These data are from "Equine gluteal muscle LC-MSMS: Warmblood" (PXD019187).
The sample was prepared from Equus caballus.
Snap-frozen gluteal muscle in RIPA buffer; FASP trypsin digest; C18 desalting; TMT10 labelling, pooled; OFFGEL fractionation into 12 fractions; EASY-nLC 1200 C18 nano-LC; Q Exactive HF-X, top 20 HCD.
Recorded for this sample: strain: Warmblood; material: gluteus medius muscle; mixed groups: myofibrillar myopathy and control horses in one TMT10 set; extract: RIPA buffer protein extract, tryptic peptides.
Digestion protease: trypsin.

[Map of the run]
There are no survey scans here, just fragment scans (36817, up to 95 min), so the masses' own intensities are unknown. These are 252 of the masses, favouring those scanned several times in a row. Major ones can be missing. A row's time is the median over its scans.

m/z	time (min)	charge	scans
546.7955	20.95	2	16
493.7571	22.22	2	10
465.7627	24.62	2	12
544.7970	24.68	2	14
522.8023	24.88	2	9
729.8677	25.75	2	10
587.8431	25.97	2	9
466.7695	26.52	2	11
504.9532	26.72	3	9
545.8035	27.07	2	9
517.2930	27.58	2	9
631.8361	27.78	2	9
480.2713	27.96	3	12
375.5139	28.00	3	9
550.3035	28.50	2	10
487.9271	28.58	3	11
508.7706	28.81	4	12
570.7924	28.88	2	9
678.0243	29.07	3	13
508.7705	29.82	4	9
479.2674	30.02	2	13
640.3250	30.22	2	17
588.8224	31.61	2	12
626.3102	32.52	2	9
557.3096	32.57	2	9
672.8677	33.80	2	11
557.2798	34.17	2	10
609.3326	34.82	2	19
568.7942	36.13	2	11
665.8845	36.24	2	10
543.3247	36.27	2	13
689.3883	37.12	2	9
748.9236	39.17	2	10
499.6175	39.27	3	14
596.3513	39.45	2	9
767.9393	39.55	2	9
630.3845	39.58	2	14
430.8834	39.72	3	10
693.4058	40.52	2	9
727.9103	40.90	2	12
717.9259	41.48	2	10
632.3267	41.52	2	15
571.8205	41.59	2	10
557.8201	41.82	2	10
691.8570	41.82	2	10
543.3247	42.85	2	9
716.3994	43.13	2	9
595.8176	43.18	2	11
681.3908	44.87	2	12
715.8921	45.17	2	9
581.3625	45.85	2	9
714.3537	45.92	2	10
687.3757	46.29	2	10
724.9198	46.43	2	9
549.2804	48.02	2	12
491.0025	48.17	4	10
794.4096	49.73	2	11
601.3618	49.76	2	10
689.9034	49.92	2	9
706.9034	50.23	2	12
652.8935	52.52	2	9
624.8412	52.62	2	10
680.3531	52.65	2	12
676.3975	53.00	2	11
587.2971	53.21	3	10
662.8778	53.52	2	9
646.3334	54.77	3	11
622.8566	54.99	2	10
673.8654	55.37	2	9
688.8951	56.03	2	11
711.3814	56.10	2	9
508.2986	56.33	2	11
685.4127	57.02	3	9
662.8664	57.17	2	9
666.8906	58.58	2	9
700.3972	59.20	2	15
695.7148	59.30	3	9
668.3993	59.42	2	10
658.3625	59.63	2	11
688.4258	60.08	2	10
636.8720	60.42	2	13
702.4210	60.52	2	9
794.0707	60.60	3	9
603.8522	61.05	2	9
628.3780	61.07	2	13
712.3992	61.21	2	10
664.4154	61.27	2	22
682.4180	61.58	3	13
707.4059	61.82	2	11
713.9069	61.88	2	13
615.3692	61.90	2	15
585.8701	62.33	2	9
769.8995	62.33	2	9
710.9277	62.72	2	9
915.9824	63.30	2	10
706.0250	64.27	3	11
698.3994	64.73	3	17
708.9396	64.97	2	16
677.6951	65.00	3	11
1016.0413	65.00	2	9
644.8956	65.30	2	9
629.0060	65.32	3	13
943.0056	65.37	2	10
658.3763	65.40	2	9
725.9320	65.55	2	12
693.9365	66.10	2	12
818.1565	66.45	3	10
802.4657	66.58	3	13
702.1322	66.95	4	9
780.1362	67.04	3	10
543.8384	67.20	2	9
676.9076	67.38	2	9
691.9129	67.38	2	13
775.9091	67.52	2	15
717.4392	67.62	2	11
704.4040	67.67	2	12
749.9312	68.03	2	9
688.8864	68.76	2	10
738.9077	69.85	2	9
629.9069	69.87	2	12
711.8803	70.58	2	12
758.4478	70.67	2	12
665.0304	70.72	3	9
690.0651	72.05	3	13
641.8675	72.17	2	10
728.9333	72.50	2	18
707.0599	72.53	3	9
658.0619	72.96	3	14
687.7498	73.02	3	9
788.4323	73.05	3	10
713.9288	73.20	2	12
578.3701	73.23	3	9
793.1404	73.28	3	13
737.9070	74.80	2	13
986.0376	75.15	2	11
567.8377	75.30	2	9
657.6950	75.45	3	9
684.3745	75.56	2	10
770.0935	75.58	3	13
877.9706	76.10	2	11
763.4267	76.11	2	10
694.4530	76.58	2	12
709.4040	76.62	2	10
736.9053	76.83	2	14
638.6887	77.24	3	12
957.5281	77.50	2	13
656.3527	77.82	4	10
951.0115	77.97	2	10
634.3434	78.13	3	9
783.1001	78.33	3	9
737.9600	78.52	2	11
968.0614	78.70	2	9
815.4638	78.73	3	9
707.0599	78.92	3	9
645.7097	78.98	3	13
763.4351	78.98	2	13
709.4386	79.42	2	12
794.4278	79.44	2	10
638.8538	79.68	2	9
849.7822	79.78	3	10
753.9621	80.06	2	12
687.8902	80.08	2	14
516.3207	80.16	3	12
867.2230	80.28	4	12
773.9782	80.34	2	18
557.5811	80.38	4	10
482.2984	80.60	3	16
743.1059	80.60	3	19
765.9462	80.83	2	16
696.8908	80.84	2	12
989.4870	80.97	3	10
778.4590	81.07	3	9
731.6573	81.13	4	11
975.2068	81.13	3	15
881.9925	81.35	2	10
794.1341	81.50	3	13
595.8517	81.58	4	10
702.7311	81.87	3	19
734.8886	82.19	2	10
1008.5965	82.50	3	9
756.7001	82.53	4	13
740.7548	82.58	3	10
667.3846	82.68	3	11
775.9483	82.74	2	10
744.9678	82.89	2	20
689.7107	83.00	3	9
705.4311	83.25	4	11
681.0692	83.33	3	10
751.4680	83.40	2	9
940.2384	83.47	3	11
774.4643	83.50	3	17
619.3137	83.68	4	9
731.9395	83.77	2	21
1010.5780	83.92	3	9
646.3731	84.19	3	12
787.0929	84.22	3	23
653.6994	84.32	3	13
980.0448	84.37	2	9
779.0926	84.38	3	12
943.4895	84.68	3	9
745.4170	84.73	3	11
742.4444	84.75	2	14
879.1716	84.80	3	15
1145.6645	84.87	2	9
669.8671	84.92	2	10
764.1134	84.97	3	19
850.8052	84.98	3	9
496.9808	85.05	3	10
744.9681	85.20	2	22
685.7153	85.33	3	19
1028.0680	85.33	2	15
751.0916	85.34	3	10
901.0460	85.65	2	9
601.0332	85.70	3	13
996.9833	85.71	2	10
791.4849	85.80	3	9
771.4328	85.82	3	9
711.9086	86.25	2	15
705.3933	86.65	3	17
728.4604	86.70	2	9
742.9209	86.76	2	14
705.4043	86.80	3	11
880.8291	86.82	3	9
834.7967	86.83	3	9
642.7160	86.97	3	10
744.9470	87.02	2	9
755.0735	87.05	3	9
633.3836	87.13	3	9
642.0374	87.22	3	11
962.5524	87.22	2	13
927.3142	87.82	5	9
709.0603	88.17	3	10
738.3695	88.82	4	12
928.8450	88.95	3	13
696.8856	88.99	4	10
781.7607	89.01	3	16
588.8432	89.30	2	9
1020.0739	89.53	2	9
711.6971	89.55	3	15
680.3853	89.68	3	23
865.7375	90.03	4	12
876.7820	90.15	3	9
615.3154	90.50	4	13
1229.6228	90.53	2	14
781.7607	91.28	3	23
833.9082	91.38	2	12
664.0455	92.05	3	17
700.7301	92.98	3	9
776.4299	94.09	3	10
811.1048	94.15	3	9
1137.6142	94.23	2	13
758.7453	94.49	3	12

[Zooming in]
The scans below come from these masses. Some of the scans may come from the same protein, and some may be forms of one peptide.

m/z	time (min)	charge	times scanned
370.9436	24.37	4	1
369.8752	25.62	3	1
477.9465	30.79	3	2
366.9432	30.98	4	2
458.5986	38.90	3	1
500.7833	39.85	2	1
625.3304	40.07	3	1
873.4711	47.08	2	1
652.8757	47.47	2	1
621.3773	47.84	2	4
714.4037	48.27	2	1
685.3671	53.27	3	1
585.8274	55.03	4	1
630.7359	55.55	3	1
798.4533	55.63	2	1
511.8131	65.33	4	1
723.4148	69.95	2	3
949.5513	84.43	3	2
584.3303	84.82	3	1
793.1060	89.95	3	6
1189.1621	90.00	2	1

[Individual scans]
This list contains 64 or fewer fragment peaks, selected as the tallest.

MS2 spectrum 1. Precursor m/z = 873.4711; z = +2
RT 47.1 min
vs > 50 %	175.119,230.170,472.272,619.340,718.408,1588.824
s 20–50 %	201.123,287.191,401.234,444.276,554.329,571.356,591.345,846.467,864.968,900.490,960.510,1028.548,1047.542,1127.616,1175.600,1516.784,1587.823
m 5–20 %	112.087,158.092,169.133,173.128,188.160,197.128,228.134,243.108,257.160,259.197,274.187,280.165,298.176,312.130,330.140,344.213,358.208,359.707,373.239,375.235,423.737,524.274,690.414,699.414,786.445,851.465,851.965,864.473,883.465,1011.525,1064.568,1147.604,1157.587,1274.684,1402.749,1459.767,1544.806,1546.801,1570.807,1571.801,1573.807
Proposed sequence: (+229.16)-GGGAFVQNSQPVTVR
Chance of being right: 0.99
Other candidates: none found
Peak labels:
112.09,imm. R-NH3
158.09,y1-NH3
169.13,internal-PV-CO
173.13,internal-VT-CO
175.12,y1
197.13,internal-PV
201.12,internal-VT
228.13,internal-VQ
230.17,whole tag
243.11,internal-QN
257.16,y2-NH3
259.20,a1
274.19,y2
280.17,internal-PVT-H2O
287.19,b1
298.18,internal-PVT
312.13,internal-QNS-H2O
330.14,internal-QNS
344.21,b2
358.21,y3-NH3
373.24,a3
375.24,y3
401.23,b3
444.28,a4
472.27,b4
554.33,y5-NH3
571.36,y5
591.35,a5
619.34,b5
690.41,a6
699.41,y6
718.41,b6
786.45,y7
846.47,b7
864.47,precursor-H2O^2+
864.97,precursor-NH3^2+
883.47,y8-NH3
900.49,y8
960.51,b8
1011.53,y9-NH3
1028.55,y9
1047.54,b9
1127.62,y10
1147.60,a10
1157.59,b10-H2O
1175.60,b10
1274.68,y11
1402.75,y13
1459.77,y14

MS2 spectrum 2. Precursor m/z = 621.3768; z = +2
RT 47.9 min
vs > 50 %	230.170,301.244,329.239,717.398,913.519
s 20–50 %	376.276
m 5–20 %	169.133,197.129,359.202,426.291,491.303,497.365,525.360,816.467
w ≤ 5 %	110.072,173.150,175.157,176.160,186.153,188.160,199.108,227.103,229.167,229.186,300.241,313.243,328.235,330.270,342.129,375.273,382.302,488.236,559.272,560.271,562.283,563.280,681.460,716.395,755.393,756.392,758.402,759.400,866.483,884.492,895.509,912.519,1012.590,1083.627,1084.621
Proposed sequence: (+229.16)-VPVPEDK(+229.16)
Chance of being right: 0.99
Other candidates: none found
Peak labels:
169.13,internal-PV-CO
197.13,internal-PV
199.11,internal-PE-CO
227.10,internal-PE
230.17,whole tag
301.24,a1
329.24,b1
342.13,internal-PED
359.20,y4^2+
376.28,y1
426.29,b2
491.30,y2
497.37,a3
525.36,b3
717.40,y4
816.47,y5
866.48,b6
895.51,y6-H2O
913.52,y6

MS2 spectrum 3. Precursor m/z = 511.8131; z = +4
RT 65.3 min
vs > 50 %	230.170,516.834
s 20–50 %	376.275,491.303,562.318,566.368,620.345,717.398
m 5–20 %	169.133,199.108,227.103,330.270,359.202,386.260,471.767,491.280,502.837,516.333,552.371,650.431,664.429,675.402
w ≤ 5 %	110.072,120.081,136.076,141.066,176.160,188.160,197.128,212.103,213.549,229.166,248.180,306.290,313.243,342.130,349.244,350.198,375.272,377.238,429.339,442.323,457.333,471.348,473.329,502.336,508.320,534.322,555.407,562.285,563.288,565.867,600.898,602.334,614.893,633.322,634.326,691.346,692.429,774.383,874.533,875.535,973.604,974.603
Relative to scan 2, this peptide measures about 802.48 Da heavier. The peaks in common include scan 2's y1, y2, y4 and y4^2+.
Proposed sequence: (+229.16)-FNALK(+229.16)VPVPEDK(+229.16)
Chance of being right: 0.99
Other candidates: none found
Peak labels:
120.08,imm. F
169.13,internal-VP-CO
197.13,internal-VP
199.11,internal-PE-CO
227.10,internal-PE
230.17,whole tag
342.13,internal-PED
349.24,a1
350.20,y4-H2O^2+
359.20,y4^2+
376.28,y1
377.24,b1
429.34,internal-K(+229.16)V-CO
457.33,internal-K(+229.16)V
471.35,internal-LK(+229.16)
491.28,b2
491.30,y2
508.32,b5-NH3^2+
516.83,b5^2+
534.32,a3
562.32,b3
566.37,b6^2+
602.33,y3-H2O
614.89,b7^2+
620.35,y3
664.43,b8^2+
675.40,b4
717.40,y4

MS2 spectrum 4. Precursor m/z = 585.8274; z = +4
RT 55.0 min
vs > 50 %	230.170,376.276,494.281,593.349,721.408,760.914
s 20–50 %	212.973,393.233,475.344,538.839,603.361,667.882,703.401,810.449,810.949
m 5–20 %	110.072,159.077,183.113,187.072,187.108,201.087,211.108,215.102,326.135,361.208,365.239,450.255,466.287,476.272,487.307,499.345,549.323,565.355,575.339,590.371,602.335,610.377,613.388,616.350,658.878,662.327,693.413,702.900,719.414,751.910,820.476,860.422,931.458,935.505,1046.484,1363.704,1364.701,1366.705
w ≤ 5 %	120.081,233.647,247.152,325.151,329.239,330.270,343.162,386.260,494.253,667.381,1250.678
Proposed sequence: (+229.16)-YTVQVDAEEK(+229.16)EDVK(+229.16)
Chance of being right: 0.99
Other candidates: none found
Peak labels:
159.08,internal-DA-CO
187.07,internal-DA
187.11,internal-VD-CO
201.09,internal-AE
215.10,internal-VD
230.17,whole tag
343.16,internal-QVD
365.24,a1
376.28,y1
393.23,b1
466.29,a2
475.34,y2
476.27,b2-H2O
487.31,internal-EK(+229.16)
494.28,b2
538.84,y5^2+
565.36,a3
575.34,b3-H2O
590.37,y3
593.35,b3
602.34,internal-K(+229.16)ED
603.36,y6^2+
616.35,internal-EEK(+229.16)
658.88,y7-H2O^2+
667.88,y7^2+
693.41,a4
703.40,y8^2+
719.41,y4
721.41,b4
751.91,y9-H2O^2+
760.91,y9^2+
810.45,y10^2+
810.95,y10^2+ isotope
820.48,b5
935.51,b6

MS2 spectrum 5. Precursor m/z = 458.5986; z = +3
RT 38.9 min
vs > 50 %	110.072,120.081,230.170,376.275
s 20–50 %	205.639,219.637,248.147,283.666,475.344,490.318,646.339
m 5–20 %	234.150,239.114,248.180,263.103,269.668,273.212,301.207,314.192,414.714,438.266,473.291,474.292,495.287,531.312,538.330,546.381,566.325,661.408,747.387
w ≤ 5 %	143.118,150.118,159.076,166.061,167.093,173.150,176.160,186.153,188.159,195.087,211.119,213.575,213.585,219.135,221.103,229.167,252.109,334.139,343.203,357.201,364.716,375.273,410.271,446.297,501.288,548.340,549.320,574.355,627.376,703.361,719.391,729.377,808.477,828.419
Proposed sequence: (+229.16)-AHGAFDAVK(+229.16)
Chance of being right: 0.99
Other candidates: none found
Peak labels:
110.07,imm. H
120.08,imm. F
167.09,internal-HG-CO
195.09,internal-HG
219.64,b2^2+
230.17,whole tag
248.15,b3^2+
263.10,internal-FD
273.21,a1
283.67,b4^2+
301.21,b1
334.14,internal-AFD
357.20,b5^2+
376.28,y1
410.27,a2
414.71,b6^2+
438.27,b2
475.34,y2
495.29,b3
538.33,a4
546.38,y3
566.33,b4
661.41,y4
808.48,y5
828.42,b6

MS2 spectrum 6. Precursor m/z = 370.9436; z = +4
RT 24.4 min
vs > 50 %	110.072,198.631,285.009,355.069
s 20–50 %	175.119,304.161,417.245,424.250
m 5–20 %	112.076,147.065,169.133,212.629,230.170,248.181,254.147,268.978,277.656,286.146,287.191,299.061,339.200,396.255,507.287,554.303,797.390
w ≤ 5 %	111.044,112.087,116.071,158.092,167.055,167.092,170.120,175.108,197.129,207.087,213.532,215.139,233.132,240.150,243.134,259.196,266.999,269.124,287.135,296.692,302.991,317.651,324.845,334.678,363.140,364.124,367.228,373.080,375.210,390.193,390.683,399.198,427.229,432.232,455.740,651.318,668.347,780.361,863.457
Proposed sequence: (+229.16)-GHM(+15.99)LENHIER
Chance of being right: 0.99
Other candidates: none found
Peak labels:
110.07,imm. H
112.09,imm. R-NH3
158.09,y1-NH3
175.12,y1
212.63,b2^2+
215.14,internal-LE-CO
230.17,whole tag
243.13,internal-LE
259.20,a1
277.66,y4^2+
286.15,b3^2+
287.14,y2-NH3
287.19,b1
304.16,y2
334.68,y5^2+
390.19,y6-H2O^2+
390.68,y6-NH3^2+
396.26,a2
399.20,y6^2+
417.25,y3
424.25,b2
455.74,y7^2+
507.29,b3-CH4SO
554.30,y4
651.32,y5-NH3
668.35,y5
780.36,y6-NH3
797.39,y6
863.46,b6-CH4SO

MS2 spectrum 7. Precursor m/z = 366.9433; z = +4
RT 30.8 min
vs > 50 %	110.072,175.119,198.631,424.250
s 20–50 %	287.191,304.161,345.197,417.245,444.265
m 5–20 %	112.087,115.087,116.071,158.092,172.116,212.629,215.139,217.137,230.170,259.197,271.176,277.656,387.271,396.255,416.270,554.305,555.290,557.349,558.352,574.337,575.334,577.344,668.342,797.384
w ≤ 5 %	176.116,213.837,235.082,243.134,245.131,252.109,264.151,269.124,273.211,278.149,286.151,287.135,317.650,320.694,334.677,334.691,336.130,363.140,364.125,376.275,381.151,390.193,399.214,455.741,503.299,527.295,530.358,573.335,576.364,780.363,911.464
Relative to scan 6, the neutral mass is about 16.00 Da lighter. Recurring here: scan 6's y2, y3, y4, y4^2+, y5, y5^2+, y6 and y7^2+. Shifted by that mass, divided by the ion's charge: scan 6's b3^2+ to 278.15.
Proposed sequence: (+229.16)-GHMLENHIER
Chance of being right: 0.99
Other candidates: none found
Peak labels:
110.07,imm. H
112.09,imm. R-NH3
158.09,y1-NH3
175.12,y1
212.63,b2^2+
215.14,internal-LE-CO
217.14,internal-ML-CO
230.17,whole tag
243.13,internal-LE
245.13,internal-ML
252.11,internal-NH
259.20,a1
277.66,y4^2+
278.15,b3^2+
286.15,y2-H2O
287.14,y2-NH3
287.19,b1
304.16,y2
334.68,y5^2+
334.69,b4^2+
363.14,internal-ENH-H2O
381.15,internal-ENH
396.26,a2
399.21,b5^2+
417.25,y3
424.25,b2
455.74,y7^2+
527.30,a3
554.31,y4
555.29,b3
668.34,y5
780.36,y6-NH3
797.38,y6
911.46,b6

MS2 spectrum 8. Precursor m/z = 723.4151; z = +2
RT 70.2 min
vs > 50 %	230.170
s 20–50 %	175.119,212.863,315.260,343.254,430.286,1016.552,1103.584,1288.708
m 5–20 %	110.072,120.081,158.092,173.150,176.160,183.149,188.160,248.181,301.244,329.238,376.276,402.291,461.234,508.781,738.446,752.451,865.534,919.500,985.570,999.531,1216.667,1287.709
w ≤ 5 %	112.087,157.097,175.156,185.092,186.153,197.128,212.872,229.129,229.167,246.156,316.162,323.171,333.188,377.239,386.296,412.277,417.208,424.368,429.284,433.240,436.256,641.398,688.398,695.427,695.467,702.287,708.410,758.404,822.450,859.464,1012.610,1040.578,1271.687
Proposed sequence: (+229.16)-LSPPAGLFTSAR
Chance of being right: 0.99
Other candidates: none found
Peak labels:
112.09,imm. R-NH3
120.08,imm. F
157.10,internal-SP-CO
158.09,y1-NH3
175.12,y1
185.09,internal-SP
229.13,y2-NH3
230.17,whole tag
246.16,y2
315.26,a1
316.16,y3-NH3
323.17,internal-PPAG
333.19,y3
343.25,b1
402.29,a2
412.28,b2-H2O
417.21,y4-NH3
430.29,b2
436.26,internal-PPAGL
508.78,y10^2+
695.43,b5
752.45,b6
822.45,y8
865.53,b7
919.50,y9
999.53,y10-NH3
1012.61,b8
1016.55,y10
1103.58,y11

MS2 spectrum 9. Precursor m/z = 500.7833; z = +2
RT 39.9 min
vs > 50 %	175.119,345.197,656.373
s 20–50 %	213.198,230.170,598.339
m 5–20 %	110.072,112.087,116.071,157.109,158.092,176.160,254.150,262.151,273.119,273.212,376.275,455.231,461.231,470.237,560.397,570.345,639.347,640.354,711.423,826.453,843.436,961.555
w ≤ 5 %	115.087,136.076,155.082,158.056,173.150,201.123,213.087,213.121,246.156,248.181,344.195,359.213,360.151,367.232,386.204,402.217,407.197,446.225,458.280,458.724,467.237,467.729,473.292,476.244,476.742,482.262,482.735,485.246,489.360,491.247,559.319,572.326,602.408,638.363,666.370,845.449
Proposed sequence: (+229.16)-DPGVLDR
Chance of being right: 0.90
Other candidates: none found
Peak labels:
112.09,imm. R-NH3
155.08,internal-PG
157.11,y1-H2O
158.09,y1-NH3
175.12,y1
230.17,whole tag
254.15,internal-PGV
273.12,y2-NH3
345.20,b1
367.23,internal-PGVL
386.20,y3-NH3
482.26,internal-PGVLD
559.32,y5
570.35,a4
598.34,b4
638.36,y6-H2O
639.35,y6-NH3
656.37,y6
711.42,b5
826.45,b6

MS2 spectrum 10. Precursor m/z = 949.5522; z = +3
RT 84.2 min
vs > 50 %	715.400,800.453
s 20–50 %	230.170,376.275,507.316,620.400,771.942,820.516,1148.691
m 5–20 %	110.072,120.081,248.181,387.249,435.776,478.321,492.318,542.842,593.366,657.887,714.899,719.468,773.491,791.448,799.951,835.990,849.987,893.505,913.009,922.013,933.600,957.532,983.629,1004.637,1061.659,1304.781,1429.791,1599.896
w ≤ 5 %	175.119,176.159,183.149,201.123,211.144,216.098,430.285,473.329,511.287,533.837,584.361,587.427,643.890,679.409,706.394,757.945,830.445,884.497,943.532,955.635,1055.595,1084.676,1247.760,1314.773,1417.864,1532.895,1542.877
Proposed sequence: (+229.16)-K(+229.16)GEPITTEDLGVSGALTVLMK(+229.16)
Chance of being right: 0.99
Other candidates: none found
Peak labels:
183.15,internal-PI-CO
201.12,internal-TV
211.14,internal-PI
216.10,internal-SGA
230.17,whole tag
376.28,y1
387.25,b3^2+
435.78,b4^2+
492.32,b5^2+
507.32,y2
533.84,b6-H2O^2+
542.84,b6^2+
584.36,b7-H2O^2+
587.43,b1
593.37,b7^2+
620.40,y3
643.89,y11-H2O^2+
657.89,b8^2+
706.39,b9-H2O^2+
715.40,b9^2+
719.47,y4
757.95,y13-H2O^2+
771.94,b10^2+
773.49,b3
791.45,b11-H2O^2+
800.45,b11^2+
820.52,y5
849.99,b12^2+
884.50,b13-H2O^2+
893.51,b13^2+
913.01,b14-H2O^2+
922.01,b14^2+
933.60,y6
955.64,a5
957.53,b15^2+
983.63,b5
1004.64,y7
1055.60,b17-H2O^2+
1061.66,y8
1084.68,b6
1148.69,y9
1247.76,y10
1304.78,y11
1314.77,b8
1417.86,y12
1429.79,b9
1532.90,y13
1542.88,b10
1599.90,b11

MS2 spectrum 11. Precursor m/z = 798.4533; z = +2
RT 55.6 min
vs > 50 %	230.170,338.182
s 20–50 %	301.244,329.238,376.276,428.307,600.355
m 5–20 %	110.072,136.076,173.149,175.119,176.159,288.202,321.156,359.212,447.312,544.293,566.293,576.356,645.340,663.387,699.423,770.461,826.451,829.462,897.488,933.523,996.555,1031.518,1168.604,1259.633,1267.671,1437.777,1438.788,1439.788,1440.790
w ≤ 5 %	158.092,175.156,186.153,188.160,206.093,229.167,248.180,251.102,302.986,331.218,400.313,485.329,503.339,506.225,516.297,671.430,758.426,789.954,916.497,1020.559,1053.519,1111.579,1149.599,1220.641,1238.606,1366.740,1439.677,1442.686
Proposed sequence: (+229.16)-VVGDVAYSEAK(+229.16)
Chance of being right: 0.99
Other candidates: none found
Peak labels:
136.08,imm. Y
230.17,whole tag
251.10,internal-YS
301.24,a1
329.24,b1
376.28,y1
400.31,a2
428.31,b2
447.31,y2
485.33,b3
576.36,y3
600.36,b4
663.39,y4
671.43,a5
699.42,b5
770.46,b6
826.45,y5
897.49,y6
933.52,b7
996.56,y7
1020.56,b8
1111.58,y8
1149.60,b9
1168.60,y9
1220.64,b10
1267.67,y10

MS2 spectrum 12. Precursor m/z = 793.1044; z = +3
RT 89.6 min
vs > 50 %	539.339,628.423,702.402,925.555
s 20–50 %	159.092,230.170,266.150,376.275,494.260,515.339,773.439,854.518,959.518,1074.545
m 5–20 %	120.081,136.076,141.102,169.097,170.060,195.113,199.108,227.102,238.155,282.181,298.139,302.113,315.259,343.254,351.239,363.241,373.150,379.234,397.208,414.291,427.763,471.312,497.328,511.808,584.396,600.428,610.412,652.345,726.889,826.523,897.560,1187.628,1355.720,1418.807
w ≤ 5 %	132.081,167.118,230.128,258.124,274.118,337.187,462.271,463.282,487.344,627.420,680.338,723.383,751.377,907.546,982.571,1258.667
Proposed sequence: (+229.16)-LATLPEAPPAIDWAYYK(+229.16)
Chance of being right: 0.99
Other candidates: none found
Peak labels:
136.08,imm. Y
141.10,internal-AP-CO
159.09,imm. W
167.12,internal-PP-CO
169.10,internal-AP
195.11,internal-PP
199.11,internal-PE-CO
227.10,internal-PE
230.13,internal-WA-CO
230.17,whole tag
258.12,internal-WA
266.15,internal-APP
274.12,internal-DW-CO
282.18,internal-PAI
298.14,internal-PEA
302.11,internal-DW
315.26,a1
337.19,internal-APPA
343.25,b1
373.15,internal-DWA
376.28,y1
379.23,internal-PPAI
397.21,internal-PAID
414.29,b2
487.34,a3
494.26,internal-PPAID
497.33,b3-H2O
515.34,b3
539.34,y2
600.43,a4
610.41,b4-H2O
628.42,b4
680.34,internal-PPAIDW
702.40,y3
726.89,y10^2+
773.44,y4
826.52,a6
854.52,b6
897.56,a7
907.55,b7-H2O
925.56,b7
959.52,y5
1074.55,y6
1187.63,y7
1258.67,y8
1355.72,y9
1418.81,b12

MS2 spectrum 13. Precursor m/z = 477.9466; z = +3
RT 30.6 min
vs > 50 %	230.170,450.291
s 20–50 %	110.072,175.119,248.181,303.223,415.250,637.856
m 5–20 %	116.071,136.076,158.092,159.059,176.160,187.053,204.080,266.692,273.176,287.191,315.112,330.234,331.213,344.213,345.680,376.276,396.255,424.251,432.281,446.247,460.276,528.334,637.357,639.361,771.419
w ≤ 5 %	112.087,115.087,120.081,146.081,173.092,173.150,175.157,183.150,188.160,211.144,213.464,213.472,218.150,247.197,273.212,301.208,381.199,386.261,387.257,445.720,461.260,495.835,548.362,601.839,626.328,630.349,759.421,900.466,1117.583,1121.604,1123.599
Proposed sequence: no confident match

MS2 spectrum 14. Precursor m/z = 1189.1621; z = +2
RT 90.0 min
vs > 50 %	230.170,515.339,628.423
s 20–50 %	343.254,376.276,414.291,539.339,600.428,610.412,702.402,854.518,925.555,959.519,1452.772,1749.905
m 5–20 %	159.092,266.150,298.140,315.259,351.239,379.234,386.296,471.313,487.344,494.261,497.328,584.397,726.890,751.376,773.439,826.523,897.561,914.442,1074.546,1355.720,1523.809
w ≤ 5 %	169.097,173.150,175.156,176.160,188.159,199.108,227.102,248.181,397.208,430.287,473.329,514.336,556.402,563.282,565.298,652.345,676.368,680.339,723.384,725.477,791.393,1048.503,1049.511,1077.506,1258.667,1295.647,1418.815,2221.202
Same neutral mass as scan 12, at another charge and at about the same time. The peaks in common include scan 12's y2, y3, y4, y5, y6, y8, y9 and y10^2+.
Proposed sequence: (+229.16)-LATLPEAPPAIDWAYYK(+229.16)
Chance of being right: 0.99
Other candidates: none found
Peak labels:
159.09,imm. W
169.10,internal-AP
199.11,internal-PE-CO
227.10,internal-PE
230.17,whole tag
266.15,internal-APP
298.14,internal-PEA
315.26,a1
343.25,b1
376.28,y1
379.23,internal-PPAI
386.30,a2
397.21,internal-PAID
414.29,b2
487.34,a3
494.26,internal-PPAID
497.33,b3-H2O
515.34,b3
539.34,y2
563.28,internal-PEAPPA
600.43,a4
610.41,b4-H2O
628.42,b4
680.34,internal-PPAIDW
702.40,y3
725.48,b5
726.89,y10^2+
773.44,y4
826.52,a6
854.52,b6
897.56,a7
925.56,b7
959.52,y5
1074.55,y6
1258.67,y8
1355.72,y9
1418.82,b12
1452.77,y10
1523.81,y11
1749.91,y13

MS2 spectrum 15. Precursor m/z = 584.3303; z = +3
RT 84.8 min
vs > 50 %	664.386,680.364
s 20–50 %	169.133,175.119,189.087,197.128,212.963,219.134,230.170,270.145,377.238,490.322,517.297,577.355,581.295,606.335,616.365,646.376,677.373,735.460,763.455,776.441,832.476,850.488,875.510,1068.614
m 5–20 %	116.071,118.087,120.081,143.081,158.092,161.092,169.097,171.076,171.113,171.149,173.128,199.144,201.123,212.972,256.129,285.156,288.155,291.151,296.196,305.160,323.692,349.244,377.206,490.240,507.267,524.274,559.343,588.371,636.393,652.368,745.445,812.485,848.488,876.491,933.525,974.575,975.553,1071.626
Proposed sequence: (+229.16)-M(+15.99)FGVPVVVAVNAFR
Chance of being right: 0.99
Other candidates: none found
Peak labels:
120.08,imm. F
158.09,y1-NH3
175.12,y1
230.17,whole tag
285.16,internal-AVN
296.20,internal-VPV
305.16,y2-NH3
377.21,b1
490.24,y4-NH3
507.27,y4
517.30,b3-CH4SO
524.27,b2
581.30,b3
606.34,y5
616.37,b4-CH4SO
652.37,a4
677.37,y6
680.36,b4
776.44,y7
812.49,b6-CH4SO
848.49,a6
875.51,y8
876.49,b6
974.58,y9
975.55,b7
1071.63,y10

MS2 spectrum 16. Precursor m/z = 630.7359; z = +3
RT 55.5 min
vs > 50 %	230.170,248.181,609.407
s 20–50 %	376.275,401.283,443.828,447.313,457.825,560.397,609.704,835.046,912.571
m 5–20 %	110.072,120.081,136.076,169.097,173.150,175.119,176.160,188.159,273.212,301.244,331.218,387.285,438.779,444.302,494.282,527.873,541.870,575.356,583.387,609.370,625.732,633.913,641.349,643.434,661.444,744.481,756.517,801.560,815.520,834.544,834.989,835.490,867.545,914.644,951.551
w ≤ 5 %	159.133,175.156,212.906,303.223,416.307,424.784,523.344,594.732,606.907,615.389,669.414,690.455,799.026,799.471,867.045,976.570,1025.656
Proposed sequence: (+229.16)-TLK(+229.16)IPAM(+15.99)TIAK(+229.16)
Chance of being right: 0.99
Other candidates: none found
Peak labels:
230.17,whole tag
303.22,a1
331.22,b1
376.28,y1
401.28,b3^2+
416.31,a2
444.30,b2
447.31,y2
457.83,b4^2+
541.87,b6^2+
560.40,y3
609.41,precursor-CH4SO^3+
615.39,b7^2+
643.43,y4-H2O
661.44,y4
744.48,y5-CH4SO
801.56,b3
815.52,y6-CH4SO
912.57,y7-CH4SO
914.64,b4
976.57,y7
1025.66,y8-CH4SO

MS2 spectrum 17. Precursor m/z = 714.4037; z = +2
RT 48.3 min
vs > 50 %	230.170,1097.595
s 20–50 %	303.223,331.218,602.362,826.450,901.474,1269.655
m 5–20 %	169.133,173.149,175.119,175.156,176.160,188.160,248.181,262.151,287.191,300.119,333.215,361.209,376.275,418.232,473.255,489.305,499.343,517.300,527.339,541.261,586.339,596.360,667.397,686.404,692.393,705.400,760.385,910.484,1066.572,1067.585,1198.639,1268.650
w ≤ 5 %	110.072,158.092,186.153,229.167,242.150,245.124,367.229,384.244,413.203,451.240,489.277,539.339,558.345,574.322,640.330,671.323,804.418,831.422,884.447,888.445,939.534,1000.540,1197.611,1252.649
Proposed sequence: (+229.16)-TPVPSDIQVSR
Chance of being right: 0.99
Other candidates: none found
Peak labels:
158.09,y1-NH3
175.12,y1
230.17,whole tag
242.15,internal-IQ
245.12,y2-NH3
262.15,y2
300.12,internal-PSD
303.22,a1
331.22,b1
413.20,internal-PSDI
451.24,y8^2+
489.28,y4
499.34,a3
527.34,b3
541.26,internal-PSDIQ
602.36,y5
640.33,internal-PSDIQV
705.40,precursor-H2O^2+
804.42,y7
826.45,b6
884.45,y8-NH3
901.47,y8
939.53,b7
1000.54,y9
1067.59,b8
1097.60,y10
Further peaks fit a co-eluting peptide: (+229.16)-MGVGGEAGYK(+229.16) (2+, m/z 713.89): y1 376.28, b2 418.23, b3 517.30, y2 539.34, b4 574.32, y3 596.36, y4 667.40, b6 760.39, b7 831.42, b8 888.45, y7 910.48, y9 1066.57

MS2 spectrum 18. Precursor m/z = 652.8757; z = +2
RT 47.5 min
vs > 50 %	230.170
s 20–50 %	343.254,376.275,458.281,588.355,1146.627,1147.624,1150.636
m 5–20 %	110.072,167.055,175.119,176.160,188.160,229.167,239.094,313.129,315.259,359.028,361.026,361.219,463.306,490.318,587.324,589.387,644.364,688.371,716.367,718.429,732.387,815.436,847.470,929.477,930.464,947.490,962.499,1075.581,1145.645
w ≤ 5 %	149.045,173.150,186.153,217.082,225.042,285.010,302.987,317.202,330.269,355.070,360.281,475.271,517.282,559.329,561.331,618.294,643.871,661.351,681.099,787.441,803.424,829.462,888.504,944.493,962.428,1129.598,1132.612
Proposed sequence: (+229.16)-LDEEVNK(+229.16)
Chance of being right: 0.99
Other candidates: none found
Peak labels:
230.17,whole tag
315.26,a1
343.25,b1
376.28,y1
458.28,b2
490.32,y2
559.33,a3
587.32,b3
589.39,y3
643.87,precursor-H2O^2+
644.36,precursor-NH3^2+
688.37,a4
716.37,b4
718.43,y4
787.44,a5
815.44,b5
829.46,y5-H2O
847.47,y5
929.48,b6
944.49,y6-H2O
962.50,y6

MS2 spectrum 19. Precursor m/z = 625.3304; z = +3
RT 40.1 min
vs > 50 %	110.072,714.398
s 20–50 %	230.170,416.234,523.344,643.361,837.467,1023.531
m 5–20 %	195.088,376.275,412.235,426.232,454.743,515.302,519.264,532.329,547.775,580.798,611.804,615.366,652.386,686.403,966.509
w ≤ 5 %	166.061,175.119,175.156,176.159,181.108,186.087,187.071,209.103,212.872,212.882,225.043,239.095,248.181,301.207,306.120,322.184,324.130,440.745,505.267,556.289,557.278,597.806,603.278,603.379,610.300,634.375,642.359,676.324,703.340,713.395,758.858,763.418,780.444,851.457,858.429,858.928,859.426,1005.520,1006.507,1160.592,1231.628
Proposed sequence: (+229.16)-ADVQAHGEGQEFK(+229.16)
Chance of being right: 0.99
Other candidates: none found
Peak labels:
110.07,imm. H
181.11,internal-AH-CO
186.09,internal-GQ
187.07,internal-GE
195.09,internal-HG
209.10,internal-AH
230.17,whole tag
301.21,b1
306.12,internal-HGE-H2O
324.13,internal-HGE
376.28,y1
416.23,b2
426.23,b6^2+
454.74,b7^2+
515.30,b3
519.26,b8^2+
523.34,y2
547.78,b9^2+
580.80,y8^2+
611.80,b10^2+
615.37,a4
634.38,y3-H2O
643.36,b4
652.39,y3
676.32,b11^2+
686.40,a5
714.40,b5
763.42,y4-NH3
780.44,y4
837.47,y5
851.46,b6
966.51,y6
1005.52,y7-H2O
1006.51,y7-NH3
1023.53,y7
1160.59,y8
1231.63,y9

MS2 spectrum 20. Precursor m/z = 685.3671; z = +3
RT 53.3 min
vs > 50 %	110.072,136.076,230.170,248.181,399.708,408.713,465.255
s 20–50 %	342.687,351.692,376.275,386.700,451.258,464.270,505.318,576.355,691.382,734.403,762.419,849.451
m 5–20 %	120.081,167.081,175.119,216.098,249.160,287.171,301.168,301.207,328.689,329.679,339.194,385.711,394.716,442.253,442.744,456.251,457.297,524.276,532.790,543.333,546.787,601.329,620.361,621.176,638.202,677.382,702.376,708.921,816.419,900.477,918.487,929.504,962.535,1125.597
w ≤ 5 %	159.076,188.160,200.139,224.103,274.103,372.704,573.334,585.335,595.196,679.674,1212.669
Proposed sequence: (+229.16)-AYHTNLYLSADAEK(+229.16)
Chance of being right: 0.99
Other candidates: none found
Peak labels:
110.07,imm. H
136.08,imm. Y
159.08,internal-SA
216.10,internal-TN
230.17,whole tag
274.10,internal-SAD
301.17,b3^2+
301.21,b1
342.69,b4-H2O^2+
351.69,b4^2+
372.70,y5-H2O^2+
376.28,y1
399.71,b5-H2O^2+
408.71,b5^2+
456.25,b6-H2O^2+
464.27,b2
465.26,b6^2+
505.32,y2
546.79,b7^2+
573.33,a3
576.36,y3
601.33,b3
691.38,y4
702.38,b4
762.42,y5
816.42,b5
849.45,y6
929.50,b6
962.54,y7
1125.60,y8

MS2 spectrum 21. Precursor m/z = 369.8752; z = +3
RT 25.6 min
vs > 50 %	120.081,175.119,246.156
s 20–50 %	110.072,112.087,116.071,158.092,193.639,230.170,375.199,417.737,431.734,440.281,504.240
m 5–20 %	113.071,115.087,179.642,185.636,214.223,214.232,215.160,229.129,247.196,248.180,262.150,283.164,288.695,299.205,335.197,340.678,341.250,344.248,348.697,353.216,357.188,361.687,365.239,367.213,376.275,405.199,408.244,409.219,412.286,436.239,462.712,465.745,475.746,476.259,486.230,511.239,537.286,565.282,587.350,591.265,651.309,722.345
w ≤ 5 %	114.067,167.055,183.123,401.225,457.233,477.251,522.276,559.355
Proposed sequence: (+229.16)-RAFEEAR
Chance of being right: 0.90
Other candidates: (+229.16)-RFAEEAR [0.05]
Another sequence also explains some of the peaks.
Peak labels for the leading candidate:
112.09,imm. R-NH3
120.08,imm. F
158.09,y1-NH3
175.12,y1
193.64,b1^2+
229.13,y2-NH3
230.17,whole tag
246.16,y2
357.19,y3-H2O
367.21,b4^2+
375.20,y3
431.73,b5^2+
440.28,b2-NH3
486.23,y4-H2O
504.24,y4
587.35,b3-NH3
651.31,y5
722.35,y6

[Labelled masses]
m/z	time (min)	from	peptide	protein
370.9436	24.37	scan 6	(+229.16)-GHM(+15.99)LENHIER	ITIH1
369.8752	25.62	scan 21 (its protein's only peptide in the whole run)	(+229.16)-RAFEEAR	NEXN (rests on one peptide)
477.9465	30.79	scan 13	unknown	-
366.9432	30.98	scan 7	(+229.16)-GHMLENHIER	ITIH1
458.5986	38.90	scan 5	(+229.16)-AHGAFDAVK(+229.16)	MTHFD1
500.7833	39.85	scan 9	(+229.16)-DPGVLDR	-
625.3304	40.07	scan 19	(+229.16)-ADVQAHGEGQEFK(+229.16)	ITIH1
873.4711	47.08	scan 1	(+229.16)-GGGAFVQNSQPVTVR	KIF5B
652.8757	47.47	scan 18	(+229.16)-LDEEVNK(+229.16)	MTHFD1
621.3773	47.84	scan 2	(+229.16)-VPVPEDK(+229.16)	ATP5PD
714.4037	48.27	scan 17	(+229.16)-TPVPSDIQVSR	MTHFD1
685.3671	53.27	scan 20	(+229.16)-AYHTNLYLSADAEK(+229.16)	NT5C1A
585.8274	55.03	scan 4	(+229.16)-YTVQVDAEEK(+229.16)EDVK(+229.16)	ATP5PD
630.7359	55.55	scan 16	(+229.16)-TLK(+229.16)IPAM(+15.99)TIAK(+229.16)	HSPD1
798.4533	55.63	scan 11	(+229.16)-VVGDVAYSEAK(+229.16)	MTHFD1
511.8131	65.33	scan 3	(+229.16)-FNALK(+229.16)VPVPEDK(+229.16)	ATP5PD
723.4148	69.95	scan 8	(+229.16)-LSPPAGLFTSAR	STAT5A
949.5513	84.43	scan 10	(+229.16)-K(+229.16)GEPITTEDLGVSGALTVLMK(+229.16)	MTHFD1
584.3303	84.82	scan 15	(+229.16)-M(+15.99)FGVPVVVAVNAFR	MTHFD1
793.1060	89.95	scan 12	(+229.16)-LATLPEAPPAIDWAYYK(+229.16)	ATP5PD
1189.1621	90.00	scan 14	(+229.16)-LATLPEAPPAIDWAYYK(+229.16)	ATP5PD

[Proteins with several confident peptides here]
- Scans 2, 3, 4, 12 and 14: 4 peptides of ATP synthase peripheral stalk subunit d (ATP5PD, A0A9L0TAI0). These scans cover residues 80-96 and 112-137 of its 199 residues.
- Scans 5, 10, 11, 15, 17 and 18: 6 peptides of C-1-tetrahydrofolate synthase, cytoplasmic (MTHFD1, A0A9L0SVF2). These scans cover residues 202-208, 252-262, 314-324, 596-616, 747-760 and 776-784 of its 941 residues.
- Scans 6, 7 and 19: 2 peptides of Inter-alpha-trypsin inhibitor heavy chain H1 (ITIH1, A0A9L0S1S1). These scans cover residues 524-536 and 554-563 of its 908 residues.